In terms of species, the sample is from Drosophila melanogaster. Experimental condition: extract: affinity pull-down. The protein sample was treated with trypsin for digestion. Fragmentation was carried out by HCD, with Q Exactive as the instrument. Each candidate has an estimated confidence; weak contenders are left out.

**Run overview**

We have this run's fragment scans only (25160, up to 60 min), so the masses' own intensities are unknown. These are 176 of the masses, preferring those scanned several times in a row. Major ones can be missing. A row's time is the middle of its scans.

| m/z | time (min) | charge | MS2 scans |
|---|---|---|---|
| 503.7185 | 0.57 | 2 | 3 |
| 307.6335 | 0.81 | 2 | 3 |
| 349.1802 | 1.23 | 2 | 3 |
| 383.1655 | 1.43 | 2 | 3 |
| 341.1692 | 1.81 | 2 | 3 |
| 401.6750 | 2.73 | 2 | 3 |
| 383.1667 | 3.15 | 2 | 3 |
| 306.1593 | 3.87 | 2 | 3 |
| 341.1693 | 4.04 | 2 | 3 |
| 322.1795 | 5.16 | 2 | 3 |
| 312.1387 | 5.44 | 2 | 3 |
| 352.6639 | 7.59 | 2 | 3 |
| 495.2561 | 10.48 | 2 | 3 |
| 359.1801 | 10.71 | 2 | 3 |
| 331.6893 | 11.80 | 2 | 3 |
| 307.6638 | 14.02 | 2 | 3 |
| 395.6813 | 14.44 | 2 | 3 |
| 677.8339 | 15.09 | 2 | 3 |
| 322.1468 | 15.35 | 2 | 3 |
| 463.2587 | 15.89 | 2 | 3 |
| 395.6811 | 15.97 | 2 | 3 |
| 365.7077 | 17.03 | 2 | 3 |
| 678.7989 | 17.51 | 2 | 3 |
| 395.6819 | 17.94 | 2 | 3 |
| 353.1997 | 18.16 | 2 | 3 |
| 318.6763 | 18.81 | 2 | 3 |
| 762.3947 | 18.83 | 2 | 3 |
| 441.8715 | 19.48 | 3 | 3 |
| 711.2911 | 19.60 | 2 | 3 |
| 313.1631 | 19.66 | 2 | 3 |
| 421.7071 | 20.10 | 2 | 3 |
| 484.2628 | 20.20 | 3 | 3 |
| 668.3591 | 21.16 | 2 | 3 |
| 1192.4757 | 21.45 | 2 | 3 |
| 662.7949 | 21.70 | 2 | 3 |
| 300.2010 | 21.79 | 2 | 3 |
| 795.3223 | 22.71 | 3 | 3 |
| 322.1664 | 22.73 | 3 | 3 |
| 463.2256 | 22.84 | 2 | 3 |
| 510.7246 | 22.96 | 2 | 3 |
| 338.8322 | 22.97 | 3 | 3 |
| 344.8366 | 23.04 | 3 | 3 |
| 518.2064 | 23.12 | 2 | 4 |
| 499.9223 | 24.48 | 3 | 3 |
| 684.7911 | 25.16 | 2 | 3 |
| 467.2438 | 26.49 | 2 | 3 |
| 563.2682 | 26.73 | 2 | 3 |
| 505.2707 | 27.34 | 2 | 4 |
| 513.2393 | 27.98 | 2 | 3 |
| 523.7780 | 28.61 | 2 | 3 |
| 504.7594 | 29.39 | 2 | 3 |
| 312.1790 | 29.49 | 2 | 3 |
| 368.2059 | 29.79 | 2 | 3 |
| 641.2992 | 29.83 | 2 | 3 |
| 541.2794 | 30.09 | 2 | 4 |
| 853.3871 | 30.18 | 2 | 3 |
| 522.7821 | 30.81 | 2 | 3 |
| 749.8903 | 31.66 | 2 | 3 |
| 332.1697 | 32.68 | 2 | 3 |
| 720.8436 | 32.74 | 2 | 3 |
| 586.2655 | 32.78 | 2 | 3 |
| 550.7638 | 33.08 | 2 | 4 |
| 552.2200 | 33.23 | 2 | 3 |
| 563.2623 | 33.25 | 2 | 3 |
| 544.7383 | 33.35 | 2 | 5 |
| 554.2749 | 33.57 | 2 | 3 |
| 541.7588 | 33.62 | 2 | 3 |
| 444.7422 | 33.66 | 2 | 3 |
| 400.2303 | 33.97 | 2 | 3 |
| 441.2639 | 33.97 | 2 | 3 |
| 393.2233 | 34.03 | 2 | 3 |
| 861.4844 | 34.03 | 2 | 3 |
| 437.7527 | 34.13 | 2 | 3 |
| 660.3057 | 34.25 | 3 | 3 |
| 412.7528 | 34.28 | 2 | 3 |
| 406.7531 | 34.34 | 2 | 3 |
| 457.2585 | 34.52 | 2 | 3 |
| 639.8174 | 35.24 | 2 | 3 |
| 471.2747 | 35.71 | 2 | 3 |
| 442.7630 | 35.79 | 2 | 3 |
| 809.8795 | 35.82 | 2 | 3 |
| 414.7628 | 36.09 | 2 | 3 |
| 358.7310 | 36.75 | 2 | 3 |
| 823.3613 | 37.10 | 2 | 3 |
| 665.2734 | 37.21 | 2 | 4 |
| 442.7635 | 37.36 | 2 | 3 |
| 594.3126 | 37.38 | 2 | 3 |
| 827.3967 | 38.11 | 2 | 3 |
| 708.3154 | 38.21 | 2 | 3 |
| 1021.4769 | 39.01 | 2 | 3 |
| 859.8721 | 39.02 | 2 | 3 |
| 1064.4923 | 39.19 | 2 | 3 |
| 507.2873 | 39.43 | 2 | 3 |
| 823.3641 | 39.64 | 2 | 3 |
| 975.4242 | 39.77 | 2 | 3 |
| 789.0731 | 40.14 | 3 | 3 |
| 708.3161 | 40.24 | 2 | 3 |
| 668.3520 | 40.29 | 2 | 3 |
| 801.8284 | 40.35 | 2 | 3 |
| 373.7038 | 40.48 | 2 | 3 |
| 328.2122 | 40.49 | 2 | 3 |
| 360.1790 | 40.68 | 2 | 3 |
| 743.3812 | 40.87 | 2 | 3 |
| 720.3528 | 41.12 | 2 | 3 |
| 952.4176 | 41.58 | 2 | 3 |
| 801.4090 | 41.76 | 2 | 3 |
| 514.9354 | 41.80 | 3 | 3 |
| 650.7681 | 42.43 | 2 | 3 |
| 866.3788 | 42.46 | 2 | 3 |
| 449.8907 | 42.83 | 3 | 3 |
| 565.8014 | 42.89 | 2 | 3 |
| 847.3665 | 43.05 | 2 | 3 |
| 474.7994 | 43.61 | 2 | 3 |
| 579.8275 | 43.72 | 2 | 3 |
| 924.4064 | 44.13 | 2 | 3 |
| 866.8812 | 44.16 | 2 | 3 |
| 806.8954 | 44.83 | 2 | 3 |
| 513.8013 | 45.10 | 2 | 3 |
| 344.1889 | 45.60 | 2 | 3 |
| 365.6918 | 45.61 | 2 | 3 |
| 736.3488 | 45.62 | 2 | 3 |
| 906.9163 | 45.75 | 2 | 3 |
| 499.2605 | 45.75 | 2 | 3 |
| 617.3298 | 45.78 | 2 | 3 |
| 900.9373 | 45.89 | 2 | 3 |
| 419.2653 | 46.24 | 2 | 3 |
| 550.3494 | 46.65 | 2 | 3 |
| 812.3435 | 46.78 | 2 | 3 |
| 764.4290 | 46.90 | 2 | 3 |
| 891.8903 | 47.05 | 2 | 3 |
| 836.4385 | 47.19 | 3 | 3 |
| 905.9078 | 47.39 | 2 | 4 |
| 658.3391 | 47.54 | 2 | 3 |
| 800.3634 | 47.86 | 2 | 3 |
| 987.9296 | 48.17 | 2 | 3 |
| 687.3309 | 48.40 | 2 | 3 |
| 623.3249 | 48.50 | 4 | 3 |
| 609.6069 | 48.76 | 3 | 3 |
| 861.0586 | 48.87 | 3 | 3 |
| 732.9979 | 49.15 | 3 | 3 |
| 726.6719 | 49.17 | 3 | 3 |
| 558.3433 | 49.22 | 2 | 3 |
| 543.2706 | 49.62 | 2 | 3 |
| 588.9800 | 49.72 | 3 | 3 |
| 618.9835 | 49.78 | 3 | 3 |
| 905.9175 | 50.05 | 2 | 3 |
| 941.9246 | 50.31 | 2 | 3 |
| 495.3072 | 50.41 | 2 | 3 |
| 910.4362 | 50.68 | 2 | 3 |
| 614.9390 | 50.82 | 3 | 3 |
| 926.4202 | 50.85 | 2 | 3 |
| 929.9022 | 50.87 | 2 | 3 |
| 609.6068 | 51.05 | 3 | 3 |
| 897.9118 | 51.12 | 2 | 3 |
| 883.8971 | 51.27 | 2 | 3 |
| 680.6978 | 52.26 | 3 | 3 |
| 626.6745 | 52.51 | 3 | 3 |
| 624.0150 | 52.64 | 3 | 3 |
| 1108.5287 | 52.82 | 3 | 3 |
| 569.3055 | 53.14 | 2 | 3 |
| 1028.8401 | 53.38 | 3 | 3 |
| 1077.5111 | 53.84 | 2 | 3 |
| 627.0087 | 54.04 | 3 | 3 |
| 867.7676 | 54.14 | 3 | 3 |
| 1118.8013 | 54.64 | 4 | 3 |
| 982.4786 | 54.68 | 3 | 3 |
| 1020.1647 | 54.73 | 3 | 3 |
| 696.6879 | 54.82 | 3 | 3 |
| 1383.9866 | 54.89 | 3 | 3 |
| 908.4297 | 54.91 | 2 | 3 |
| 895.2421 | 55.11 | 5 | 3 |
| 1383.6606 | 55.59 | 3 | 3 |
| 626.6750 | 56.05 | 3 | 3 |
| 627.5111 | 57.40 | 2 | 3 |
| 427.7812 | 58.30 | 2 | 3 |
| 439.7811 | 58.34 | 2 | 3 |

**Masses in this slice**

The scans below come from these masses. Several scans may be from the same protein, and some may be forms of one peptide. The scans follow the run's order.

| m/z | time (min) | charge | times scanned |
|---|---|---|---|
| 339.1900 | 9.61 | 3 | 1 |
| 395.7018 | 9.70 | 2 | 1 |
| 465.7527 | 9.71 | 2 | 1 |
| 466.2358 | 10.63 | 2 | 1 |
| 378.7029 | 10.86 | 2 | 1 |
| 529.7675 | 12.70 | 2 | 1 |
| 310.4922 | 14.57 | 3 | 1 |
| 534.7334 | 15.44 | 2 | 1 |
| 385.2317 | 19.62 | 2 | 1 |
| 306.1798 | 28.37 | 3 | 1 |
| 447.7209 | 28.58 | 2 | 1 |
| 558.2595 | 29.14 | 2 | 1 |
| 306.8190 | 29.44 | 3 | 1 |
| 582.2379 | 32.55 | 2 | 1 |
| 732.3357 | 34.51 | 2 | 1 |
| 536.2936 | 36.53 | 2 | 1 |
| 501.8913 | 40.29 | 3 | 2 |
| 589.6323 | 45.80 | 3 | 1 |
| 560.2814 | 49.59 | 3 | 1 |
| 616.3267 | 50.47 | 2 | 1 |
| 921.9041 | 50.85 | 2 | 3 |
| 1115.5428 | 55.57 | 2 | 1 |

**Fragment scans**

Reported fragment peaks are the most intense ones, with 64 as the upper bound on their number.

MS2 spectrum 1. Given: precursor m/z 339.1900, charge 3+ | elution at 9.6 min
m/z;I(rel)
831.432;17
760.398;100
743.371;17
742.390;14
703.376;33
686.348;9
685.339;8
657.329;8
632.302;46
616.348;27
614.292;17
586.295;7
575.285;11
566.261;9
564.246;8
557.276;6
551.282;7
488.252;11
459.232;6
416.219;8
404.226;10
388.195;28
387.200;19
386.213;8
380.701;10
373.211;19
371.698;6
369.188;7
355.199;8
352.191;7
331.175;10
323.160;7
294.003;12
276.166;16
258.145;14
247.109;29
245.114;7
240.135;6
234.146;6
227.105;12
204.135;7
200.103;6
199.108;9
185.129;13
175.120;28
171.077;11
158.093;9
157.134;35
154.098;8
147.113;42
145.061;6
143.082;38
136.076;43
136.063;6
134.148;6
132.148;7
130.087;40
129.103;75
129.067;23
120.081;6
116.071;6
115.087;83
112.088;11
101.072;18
Putative IDs:
- IAAGSSRPEK: 99%
Assigned peaks:
760.398 → y7
129.103 → y1-H2O
147.113 → y1
130.087 → y1-NH3
157.134 → a2
703.376 → y6
388.195 → GSSR internal
616.348 → y5
373.211 → y3
743.371 → y7-NH3
831.432 → y8
742.390 → y7-H2O
258.145 → y2-H2O
185.129 → b2
112.088 → Imm-R-NH3
380.701 → y7++
331.175 → SSR internal
686.348 → y6-NH3
355.199 → y3-H2O
416.219 → y8++
352.191 → y6++
371.698 → y7-H2O++
200.103 → AAG internal

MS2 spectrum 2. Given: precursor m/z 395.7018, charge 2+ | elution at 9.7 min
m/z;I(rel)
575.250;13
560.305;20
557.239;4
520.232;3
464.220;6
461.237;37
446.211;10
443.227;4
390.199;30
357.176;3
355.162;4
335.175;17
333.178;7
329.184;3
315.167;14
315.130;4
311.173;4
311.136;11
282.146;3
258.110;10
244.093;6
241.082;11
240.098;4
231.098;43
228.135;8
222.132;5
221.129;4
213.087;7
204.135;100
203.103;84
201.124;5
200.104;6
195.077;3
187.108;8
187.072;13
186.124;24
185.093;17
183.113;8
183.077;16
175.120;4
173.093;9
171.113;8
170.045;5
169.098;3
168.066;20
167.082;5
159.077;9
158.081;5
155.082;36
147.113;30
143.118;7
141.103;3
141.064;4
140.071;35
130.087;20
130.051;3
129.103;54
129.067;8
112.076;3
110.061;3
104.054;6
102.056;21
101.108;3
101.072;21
Putative IDs:
- TEVAGEGK: 99%
Assigned peaks:
204.135 → y2
203.103 → a2
129.103 → y1-H2O
231.098 → b2
461.237 → y5
390.199 → y4
147.113 → y1
186.124 → y2-H2O
102.056 → Imm-E
101.072 → AG-CO internal
560.305 → y6
130.087 → y1-NH3
315.167 → y3-H2O
187.072 → GE internal
258.110 → AGE internal
159.077 → GE-CO internal
171.113 → VA internal
129.067 → AG internal
228.135 → VAG internal
187.108 → y2-NH3
213.087 → b2-H2O
333.178 → y3
143.118 → VA-CO internal
244.093 → GEG internal
443.227 → y5-H2O
315.130 → AGEG internal
240.098 → AGE-H2O internal
101.108 → Imm-K
357.176 → EVAG internal

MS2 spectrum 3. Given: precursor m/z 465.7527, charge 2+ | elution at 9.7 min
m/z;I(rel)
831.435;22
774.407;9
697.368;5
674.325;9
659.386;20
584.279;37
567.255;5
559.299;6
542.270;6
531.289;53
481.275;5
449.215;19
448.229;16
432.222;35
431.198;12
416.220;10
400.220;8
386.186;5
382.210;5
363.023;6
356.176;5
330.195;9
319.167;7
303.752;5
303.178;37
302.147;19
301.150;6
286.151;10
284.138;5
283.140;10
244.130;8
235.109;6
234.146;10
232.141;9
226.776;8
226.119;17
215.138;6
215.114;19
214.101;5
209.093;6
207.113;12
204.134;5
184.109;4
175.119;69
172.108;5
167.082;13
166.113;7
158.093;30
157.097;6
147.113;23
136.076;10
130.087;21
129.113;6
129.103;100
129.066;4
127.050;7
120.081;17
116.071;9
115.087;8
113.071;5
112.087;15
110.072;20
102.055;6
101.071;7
Putative IDs:
- VGDKVEQR: 99%
Assigned peaks:
129.103 → a2
175.119 → y1
531.289 → y4
303.178 → y2
432.222 → y3
158.093 → y1-NH3
831.435 → y7
659.386 → y5
112.087 → Imm-R-NH3
416.220 → y7++
286.151 → y2-NH3
774.407 → y6
330.195 → y5++
244.130 → a3
400.220 → b4
101.071 → Imm-Q
157.097 → b2
102.055 → Imm-E
301.150 → GDK internal
129.113 → Imm-R
382.210 → b4-H2O
481.275 → b5-H2O

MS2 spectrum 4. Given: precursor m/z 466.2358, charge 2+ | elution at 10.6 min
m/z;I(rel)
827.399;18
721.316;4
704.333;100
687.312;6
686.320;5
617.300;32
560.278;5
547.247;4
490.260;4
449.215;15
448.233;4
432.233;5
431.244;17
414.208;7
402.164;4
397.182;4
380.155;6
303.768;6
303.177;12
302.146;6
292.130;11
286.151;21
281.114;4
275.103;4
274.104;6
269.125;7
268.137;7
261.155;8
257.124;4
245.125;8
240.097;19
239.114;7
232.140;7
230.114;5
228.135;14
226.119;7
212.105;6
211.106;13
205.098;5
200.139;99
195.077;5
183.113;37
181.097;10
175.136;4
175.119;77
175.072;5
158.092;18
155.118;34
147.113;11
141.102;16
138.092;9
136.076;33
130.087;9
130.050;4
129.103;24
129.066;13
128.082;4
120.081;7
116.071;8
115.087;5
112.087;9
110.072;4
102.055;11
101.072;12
Putative IDs:
- NLSGEQQR: 90%
Assigned peaks:
704.333 → y6
200.139 → a2
175.119 → y1
617.300 → y5
286.151 → y2-NH3
158.092 → y1-NH3
228.135 → b2
211.106 → b2-NH3
303.177 → y2
101.072 → Imm-Q
102.055 → Imm-E
112.087 → Imm-R-NH3
414.208 → y3-NH3
274.104 → SGE internal
687.312 → y6-NH3
560.278 → y4
686.320 → y6-H2O
257.124 → QQ internal
402.164 → SGEQ internal

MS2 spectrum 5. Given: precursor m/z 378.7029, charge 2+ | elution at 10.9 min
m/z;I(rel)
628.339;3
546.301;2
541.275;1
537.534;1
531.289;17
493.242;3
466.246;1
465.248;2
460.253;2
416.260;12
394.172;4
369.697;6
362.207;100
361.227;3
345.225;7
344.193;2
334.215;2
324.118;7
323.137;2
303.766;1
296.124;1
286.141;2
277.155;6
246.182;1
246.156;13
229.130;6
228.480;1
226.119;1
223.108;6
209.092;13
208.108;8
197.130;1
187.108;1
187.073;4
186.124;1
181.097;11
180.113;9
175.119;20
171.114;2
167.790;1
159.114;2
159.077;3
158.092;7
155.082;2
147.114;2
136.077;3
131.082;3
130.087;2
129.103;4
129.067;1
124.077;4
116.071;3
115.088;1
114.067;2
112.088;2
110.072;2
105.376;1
Putative IDs:
- QPDAVAR: 99%
Assigned peaks:
175.119 → y1
531.289 → y5
209.092 → b2-NH3
246.156 → y2
416.260 → y4
208.108 → b2-H2O
345.225 → y3
158.092 → y1-NH3
324.118 → b3-NH3
229.130 → y2-NH3
369.697 → prec-H2O++
394.172 → b4-H2O
493.242 → b5-H2O
628.339 → y6
323.137 → b3-H2O
112.088 → Imm-R-NH3
286.141 → DAV internal
226.119 → b2

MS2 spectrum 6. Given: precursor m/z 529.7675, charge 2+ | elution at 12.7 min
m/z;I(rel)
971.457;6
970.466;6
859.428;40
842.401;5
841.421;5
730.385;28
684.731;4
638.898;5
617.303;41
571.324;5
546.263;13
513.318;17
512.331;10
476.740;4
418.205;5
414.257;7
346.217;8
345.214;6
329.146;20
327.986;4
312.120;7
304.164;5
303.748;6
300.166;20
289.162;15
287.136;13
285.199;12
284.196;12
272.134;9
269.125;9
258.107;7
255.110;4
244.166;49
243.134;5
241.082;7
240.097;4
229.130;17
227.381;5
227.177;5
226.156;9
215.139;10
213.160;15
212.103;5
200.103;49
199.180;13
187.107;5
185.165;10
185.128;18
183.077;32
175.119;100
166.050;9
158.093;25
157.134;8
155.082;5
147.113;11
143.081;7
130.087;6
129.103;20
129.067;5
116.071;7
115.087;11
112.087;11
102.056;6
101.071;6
Putative IDs:
- AQEIAQENR: 99%
Assigned peaks:
175.119 → y1
200.103 → b2
617.303 → y5
859.428 → y7
183.077 → b2-NH3
730.385 → y6
158.093 → y1-NH3
329.146 → b3
185.128 → IA internal
289.162 → y2
546.263 → y4
112.087 → Imm-R-NH3
215.139 → EI-CO internal
272.134 → y2-NH3
157.134 → IA-CO internal
312.120 → b3-NH3
258.107 → QE internal
970.466 → y8-NH3
101.071 → Imm-Q
102.056 → Imm-E
243.134 → EI internal
418.205 → y3
842.401 → y7-NH3
841.421 → y7-H2O
240.097 → QE-H2O internal

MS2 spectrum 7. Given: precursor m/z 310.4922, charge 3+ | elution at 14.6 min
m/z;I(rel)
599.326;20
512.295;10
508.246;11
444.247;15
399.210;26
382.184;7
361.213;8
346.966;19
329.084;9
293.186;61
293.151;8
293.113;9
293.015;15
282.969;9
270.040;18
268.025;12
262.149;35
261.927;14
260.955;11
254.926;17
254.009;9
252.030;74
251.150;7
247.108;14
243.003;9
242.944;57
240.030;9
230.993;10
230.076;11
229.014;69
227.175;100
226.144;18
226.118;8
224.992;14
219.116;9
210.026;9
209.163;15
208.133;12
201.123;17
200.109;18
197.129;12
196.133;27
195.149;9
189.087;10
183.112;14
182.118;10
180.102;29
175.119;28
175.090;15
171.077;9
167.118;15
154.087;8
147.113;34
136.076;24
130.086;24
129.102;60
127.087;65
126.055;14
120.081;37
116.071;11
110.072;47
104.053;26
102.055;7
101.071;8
Putative IDs:
- AMQSLHSR: 99%
Assigned peaks:
110.072 → Imm-H
262.149 → y2
175.119 → y1
399.210 → y3
104.053 → Imm-M
599.326 → y5
200.109 → y3++
175.090 → a2
512.295 → y4
101.071 → Imm-Q
382.184 → y3-NH3

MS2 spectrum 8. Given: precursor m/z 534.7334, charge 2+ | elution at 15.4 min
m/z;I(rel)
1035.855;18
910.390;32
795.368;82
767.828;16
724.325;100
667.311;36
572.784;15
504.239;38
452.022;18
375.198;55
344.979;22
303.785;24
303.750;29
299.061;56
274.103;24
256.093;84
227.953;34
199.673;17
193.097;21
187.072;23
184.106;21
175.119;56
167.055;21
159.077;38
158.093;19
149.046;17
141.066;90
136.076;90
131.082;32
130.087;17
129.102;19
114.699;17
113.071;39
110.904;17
Putative IDs:
- GTDAGYEAER: 99%
Assigned peaks:
724.325 → y6
136.076 → Imm-Y
141.066 → b2-H2O
256.093 → b3-H2O
795.368 → y7
175.119 → y1
375.198 → y3
159.077 → b2
504.239 → y4
667.311 → y5
910.390 → y8
131.082 → a2
274.103 → b3
187.072 → DA internal
158.093 → y1-NH3

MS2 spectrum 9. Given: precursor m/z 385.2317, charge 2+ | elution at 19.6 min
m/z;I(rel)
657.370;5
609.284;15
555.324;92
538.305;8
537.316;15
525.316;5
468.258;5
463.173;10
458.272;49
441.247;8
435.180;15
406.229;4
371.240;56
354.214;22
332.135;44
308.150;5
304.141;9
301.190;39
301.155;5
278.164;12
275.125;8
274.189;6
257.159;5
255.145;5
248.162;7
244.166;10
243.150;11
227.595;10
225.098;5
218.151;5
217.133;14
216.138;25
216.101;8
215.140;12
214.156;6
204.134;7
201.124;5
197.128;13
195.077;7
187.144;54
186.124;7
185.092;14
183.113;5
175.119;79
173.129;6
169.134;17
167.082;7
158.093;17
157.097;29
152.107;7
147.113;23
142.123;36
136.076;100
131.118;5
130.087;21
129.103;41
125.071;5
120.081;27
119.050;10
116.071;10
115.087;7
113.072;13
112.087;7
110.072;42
Putative IDs:
- ITPSPVR: 85%
Assigned peaks:
555.324 → y5
175.119 → y1
371.240 → y3
187.144 → a2
458.272 → y4
354.214 → y3-NH3
158.093 → y1-NH3
537.316 → y5-H2O
197.128 → b2-H2O
278.164 → y5++
215.140 → b2
441.247 → y4-NH3
112.087 → Imm-R-NH3
274.189 → y2
257.159 → y2-NH3

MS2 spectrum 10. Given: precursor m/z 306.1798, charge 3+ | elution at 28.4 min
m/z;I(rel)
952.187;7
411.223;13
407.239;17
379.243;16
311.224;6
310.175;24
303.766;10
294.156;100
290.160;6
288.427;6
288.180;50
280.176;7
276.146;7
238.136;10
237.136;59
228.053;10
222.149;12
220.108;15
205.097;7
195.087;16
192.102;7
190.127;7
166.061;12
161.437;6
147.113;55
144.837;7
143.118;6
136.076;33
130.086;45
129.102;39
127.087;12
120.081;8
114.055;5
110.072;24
Putative IDs:
- VHGIVTYK: 99%
Assigned peaks:
294.156 → b3
237.136 → b2
147.113 → y1
130.086 → y1-NH3
129.102 → y1-H2O
136.076 → Imm-Y
310.175 → y2
110.072 → Imm-H
407.239 → b4
195.087 → HG internal
379.243 → a4
411.223 → y3
276.146 → b3-H2O

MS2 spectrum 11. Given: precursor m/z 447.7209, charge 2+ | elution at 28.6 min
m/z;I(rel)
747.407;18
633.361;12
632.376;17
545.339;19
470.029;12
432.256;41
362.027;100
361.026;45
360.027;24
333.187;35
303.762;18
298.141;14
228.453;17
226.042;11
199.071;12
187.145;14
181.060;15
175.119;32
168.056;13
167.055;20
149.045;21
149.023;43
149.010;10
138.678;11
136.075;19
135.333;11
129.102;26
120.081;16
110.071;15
Putative IDs:
- M[+15.9949]DSLVASR: 99%
Assigned peaks:
432.256 → y4
333.187 → y3
175.119 → y1
545.339 → y5
747.407 → y7
632.376 → y6
199.071 → b2-CH4SO

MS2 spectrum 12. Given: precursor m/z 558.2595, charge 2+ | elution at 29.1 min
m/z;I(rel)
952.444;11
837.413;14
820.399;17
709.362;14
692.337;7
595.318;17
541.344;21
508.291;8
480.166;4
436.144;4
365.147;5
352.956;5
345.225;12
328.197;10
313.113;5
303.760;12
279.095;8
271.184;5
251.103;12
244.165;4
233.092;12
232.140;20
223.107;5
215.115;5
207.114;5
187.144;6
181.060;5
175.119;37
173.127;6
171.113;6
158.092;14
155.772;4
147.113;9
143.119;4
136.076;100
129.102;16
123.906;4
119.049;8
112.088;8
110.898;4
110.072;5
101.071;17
Putative IDs:
- YDQNSYLGR: 99%
Assigned peaks:
136.076 → Imm-Y
175.119 → y1
232.140 → y2
595.318 → y5
820.399 → y7-NH3
101.071 → Imm-Q
709.362 → y6
158.092 → y1-NH3
837.413 → y7
251.103 → a2
345.225 → y3
952.444 → y8
328.197 → y3-NH3
279.095 → b2
508.291 → y4
112.088 → Imm-R-NH3
692.337 → y6-NH3
171.113 → LG internal
215.115 → y2-NH3
365.147 → NSY internal
143.119 → LG-CO internal

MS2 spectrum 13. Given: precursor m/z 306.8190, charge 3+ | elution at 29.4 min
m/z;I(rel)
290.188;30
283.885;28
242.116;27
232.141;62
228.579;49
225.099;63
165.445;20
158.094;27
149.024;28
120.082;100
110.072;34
Putative IDs:
- SHLSDFGR: 85%
Assigned peaks:
120.082 → Imm-F
225.099 → b2
232.141 → y2
110.072 → Imm-H
158.094 → y1-NH3

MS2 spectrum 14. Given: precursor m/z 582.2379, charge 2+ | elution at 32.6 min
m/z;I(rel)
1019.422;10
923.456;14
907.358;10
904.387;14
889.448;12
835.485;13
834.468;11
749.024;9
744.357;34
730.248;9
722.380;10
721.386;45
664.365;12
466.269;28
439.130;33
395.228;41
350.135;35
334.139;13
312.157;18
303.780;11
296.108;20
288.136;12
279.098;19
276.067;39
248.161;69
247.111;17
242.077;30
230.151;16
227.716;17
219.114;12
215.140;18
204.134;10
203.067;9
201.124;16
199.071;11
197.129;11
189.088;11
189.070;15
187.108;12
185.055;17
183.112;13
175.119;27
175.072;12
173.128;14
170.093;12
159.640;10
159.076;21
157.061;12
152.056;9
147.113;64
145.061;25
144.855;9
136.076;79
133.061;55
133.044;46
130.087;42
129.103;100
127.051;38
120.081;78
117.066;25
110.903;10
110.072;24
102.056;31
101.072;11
Putative IDs:
- GSDC[+57.0215]YDAFTK: 99%
Assigned peaks:
129.103 → y1-H2O
136.076 → Imm-Y
120.081 → Imm-F
248.161 → y2
147.113 → y1
133.044 → Imm-C(cam)
130.087 → y1-NH3
395.228 → y3
127.051 → b2-H2O
350.135 → YDA internal
744.357 → y6
439.130 → DC[+57.0215]Y internal
242.077 → b3-H2O
466.269 → y4
145.061 → b2
117.066 → a2
230.151 → y2-H2O
904.387 → y7
334.139 → DAF internal
1019.422 → y8

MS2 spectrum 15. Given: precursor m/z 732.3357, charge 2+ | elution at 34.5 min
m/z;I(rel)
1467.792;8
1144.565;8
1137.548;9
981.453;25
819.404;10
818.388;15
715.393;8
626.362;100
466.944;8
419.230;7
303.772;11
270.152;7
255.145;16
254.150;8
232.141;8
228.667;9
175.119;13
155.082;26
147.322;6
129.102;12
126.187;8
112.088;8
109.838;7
Putative IDs:
- DNPGVYSGQWQGR: 90%
Assigned peaks:
981.453 → y8
818.388 → y7
175.119 → y1
1137.548 → y10
254.150 → PGV internal
232.141 → y2
112.088 → Imm-R-NH3

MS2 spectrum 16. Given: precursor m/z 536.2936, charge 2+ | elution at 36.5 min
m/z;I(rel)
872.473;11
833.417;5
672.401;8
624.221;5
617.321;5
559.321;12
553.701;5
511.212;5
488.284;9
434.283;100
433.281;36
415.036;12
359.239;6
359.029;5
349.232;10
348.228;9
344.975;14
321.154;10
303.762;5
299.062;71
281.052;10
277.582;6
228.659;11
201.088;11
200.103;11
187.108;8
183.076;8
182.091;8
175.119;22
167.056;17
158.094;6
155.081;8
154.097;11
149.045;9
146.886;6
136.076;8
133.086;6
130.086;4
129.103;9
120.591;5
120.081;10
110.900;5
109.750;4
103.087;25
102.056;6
Putative IDs:
- QAAELAEIAR: 99%
Assigned peaks:
175.119 → y1
559.321 → y5
200.103 → b2
488.284 → y4
182.091 → b2-H2O
183.076 → b2-NH3
672.401 → y6
102.056 → Imm-E
359.239 → y3
158.094 → y1-NH3

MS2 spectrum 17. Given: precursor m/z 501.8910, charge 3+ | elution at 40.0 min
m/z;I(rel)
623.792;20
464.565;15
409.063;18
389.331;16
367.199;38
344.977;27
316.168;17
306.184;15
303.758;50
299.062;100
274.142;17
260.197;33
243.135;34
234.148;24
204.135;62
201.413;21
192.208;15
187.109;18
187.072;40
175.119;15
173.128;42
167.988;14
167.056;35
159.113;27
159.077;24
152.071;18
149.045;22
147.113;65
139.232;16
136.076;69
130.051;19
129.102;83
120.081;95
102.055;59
Putative IDs: no reliable match

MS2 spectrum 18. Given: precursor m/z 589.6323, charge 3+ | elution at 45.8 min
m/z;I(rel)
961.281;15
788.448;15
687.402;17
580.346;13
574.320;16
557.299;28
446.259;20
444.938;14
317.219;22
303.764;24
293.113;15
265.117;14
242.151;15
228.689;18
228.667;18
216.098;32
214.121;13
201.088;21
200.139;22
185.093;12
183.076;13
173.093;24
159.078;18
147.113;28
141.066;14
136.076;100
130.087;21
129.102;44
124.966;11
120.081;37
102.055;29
Putative IDs:
- EAVNTAYETTLQEGLK: 90%
Assigned peaks:
136.076 → Imm-Y
129.102 → y1-H2O
216.098 → NT internal
102.055 → a1
147.113 → y1
557.299 → y5-NH3
173.093 → a2
317.219 → y3
130.087 → y1-NH3
201.088 → b2
446.259 → y4
687.402 → y6
574.320 → y5
242.151 → LQ internal
293.113 → YE internal
788.448 → y7
265.117 → YE-CO internal
183.076 → b2-H2O

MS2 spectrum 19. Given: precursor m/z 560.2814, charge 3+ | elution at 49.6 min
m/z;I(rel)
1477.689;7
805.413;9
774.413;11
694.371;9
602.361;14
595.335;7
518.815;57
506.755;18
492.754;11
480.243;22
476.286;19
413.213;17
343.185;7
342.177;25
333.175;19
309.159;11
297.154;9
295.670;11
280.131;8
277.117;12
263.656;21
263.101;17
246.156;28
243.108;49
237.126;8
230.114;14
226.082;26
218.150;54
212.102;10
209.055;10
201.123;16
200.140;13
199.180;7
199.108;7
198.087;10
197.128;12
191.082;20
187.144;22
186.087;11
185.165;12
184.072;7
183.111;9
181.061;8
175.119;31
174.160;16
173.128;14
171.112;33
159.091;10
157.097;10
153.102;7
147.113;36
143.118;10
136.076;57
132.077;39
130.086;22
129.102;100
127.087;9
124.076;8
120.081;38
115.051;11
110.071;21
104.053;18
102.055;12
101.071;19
Putative IDs:
- NQVAMNPTQTIFDAK with an M+1 precursor: 90%
Assigned peaks:
129.102 → y1-H2O
218.150 → y2
243.108 → b2
120.081 → Imm-F
147.113 → y1
226.082 → b2-NH3
342.177 → b3
480.243 → y4
130.086 → y1-NH3
101.071 → Imm-Q
333.175 → y3
104.053 → Imm-M
413.213 → b4
201.123 → y2-NH3
200.140 → y2-H2O
694.371 → y6
805.413 → y7-NH3

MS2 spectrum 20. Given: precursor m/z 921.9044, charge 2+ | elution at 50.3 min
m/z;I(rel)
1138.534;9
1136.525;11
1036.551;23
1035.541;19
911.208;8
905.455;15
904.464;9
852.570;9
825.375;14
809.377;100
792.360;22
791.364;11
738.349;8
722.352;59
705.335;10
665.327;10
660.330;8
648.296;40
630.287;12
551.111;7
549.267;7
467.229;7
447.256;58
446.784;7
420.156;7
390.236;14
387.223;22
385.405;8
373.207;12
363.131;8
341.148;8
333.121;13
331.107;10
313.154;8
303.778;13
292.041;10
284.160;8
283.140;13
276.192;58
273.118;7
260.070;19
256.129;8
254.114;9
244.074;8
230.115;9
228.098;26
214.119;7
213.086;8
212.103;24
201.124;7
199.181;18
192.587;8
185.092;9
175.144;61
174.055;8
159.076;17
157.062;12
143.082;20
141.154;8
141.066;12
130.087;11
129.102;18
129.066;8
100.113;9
Putative IDs: unassigned

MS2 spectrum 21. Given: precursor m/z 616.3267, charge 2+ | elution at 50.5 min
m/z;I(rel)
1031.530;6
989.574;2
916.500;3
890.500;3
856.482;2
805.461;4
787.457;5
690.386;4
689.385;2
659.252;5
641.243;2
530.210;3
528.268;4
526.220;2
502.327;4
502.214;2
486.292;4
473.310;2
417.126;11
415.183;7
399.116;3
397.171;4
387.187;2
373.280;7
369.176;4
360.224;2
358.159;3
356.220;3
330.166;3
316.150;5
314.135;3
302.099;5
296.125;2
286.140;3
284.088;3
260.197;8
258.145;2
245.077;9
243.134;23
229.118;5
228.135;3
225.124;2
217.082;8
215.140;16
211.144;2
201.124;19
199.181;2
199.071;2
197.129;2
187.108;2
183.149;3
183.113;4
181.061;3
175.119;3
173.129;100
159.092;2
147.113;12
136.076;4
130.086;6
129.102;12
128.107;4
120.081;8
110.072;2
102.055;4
Putative IDs:
- SLDEGDIELLK: 99%
Assigned peaks:
173.129 → a2
243.134 → IE internal
201.124 → b2
215.140 → IE-CO internal
147.113 → y1
129.102 → y1-H2O
417.126 → DEGD internal
245.077 → DE internal
217.082 → DE-CO internal
260.197 → y2
373.280 → y3
415.183 → LDEG internal
130.086 → y1-NH3
1031.530 → y9
302.099 → DEG internal
316.150 → b3
229.118 → LD internal
787.457 → y7
102.055 → Imm-E
502.327 → y4
183.113 → b2-H2O
356.220 → IEL internal
358.159 → LDE internal
286.140 → GDI internal
284.088 → DEG-H2O internal
916.500 → y8
225.124 → IE-H2O internal
502.214 → b5

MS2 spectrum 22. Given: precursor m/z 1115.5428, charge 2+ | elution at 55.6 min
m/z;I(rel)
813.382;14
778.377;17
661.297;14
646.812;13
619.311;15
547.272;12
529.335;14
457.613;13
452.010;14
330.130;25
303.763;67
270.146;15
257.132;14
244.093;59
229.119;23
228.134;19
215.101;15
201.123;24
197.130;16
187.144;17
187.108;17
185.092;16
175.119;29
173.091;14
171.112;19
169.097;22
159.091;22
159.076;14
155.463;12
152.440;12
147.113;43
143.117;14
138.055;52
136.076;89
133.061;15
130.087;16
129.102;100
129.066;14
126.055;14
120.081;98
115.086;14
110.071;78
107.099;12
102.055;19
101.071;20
Putative IDs: unidentified

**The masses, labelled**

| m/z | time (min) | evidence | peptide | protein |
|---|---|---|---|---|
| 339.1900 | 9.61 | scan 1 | IAAGSSRPEK | Mtpalpha |
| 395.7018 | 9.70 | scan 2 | TEVAGEGK | Echs1 |
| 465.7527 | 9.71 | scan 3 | VGDKVEQR | PPO2 |
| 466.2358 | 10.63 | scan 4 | NLSGEQQR | AP-2alpha |
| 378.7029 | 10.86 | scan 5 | QPDAVAR | ND-30 |
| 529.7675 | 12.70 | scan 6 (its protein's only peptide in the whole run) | AQEIAQENR | Mccc2 (rests on one peptide) |
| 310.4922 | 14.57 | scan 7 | AMQSLHSR | RpS10b |
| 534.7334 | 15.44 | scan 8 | GTDAGYEAER | Mtpalpha |
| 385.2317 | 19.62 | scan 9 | ITPSPVR | CG45076 |
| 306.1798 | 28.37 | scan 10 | VHGIVTYK | UQCR-Q |
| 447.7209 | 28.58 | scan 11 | M[+15.9949]DSLVASR | PPO2 (or a close relative) |
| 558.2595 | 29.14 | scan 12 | YDQNSYLGR | Sfxn1-3 |
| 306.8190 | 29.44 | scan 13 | SHLSDFGR | ND-30 |
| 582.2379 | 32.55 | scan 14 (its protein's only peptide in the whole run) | GSDC[+57.0215]YDAFTK | Mia40 (rests on one peptide) |
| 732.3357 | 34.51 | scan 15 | DNPGVYSGQWQGR | Aldh7A1 |
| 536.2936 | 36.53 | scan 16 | QAAELAEIAR | CG45076 |
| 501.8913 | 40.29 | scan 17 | unknown | - |
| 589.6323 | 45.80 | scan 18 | EAVNTAYETTLQEGLK | Echs1 |
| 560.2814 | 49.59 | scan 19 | NQVAMNPTQTIFDAK with an M+1 precursor | Hsc70-4 |
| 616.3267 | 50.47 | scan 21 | SLDEGDIELLK | Rpt1 |
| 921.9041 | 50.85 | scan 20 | unknown | - |
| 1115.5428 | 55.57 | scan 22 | unknown | - |

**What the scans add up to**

- Scans 1 and 8: 2 peptides of Trifunctional enzyme subunit alpha, mitochondrial (Mtpalpha, Q9V397). These scans cover residues 327-336 and 496-505 of its 783 residues.
- Scans 2 and 18: 2 peptides of Probable enoyl-CoA hydratase, mitochondrial (Echs1, Q7JR58). These scans cover residues 43-50 and 247-262 of its 295 residues.
- Scans 3 and 11: 2 peptides of Phenoloxidase 2 (PPO2, Q9V521). These scans cover residues 51-58 and 275-282 of its 684 residues. 1 of the peptides could also come from a close relative.
- Scans 5 and 13: 2 peptides of NADH dehydrogenase [ubiquinone] iron-sulfur protein 3, mitochondrial (ND-30, Q9VZU4). These scans cover residues 51-65 of its 265 residues.
- Scans 9 and 16: 2 peptides of Uncharacterized protein CG45076 (CG45076, C0HK92). These scans cover residues 157-163 and 540-549 of its 619 residues.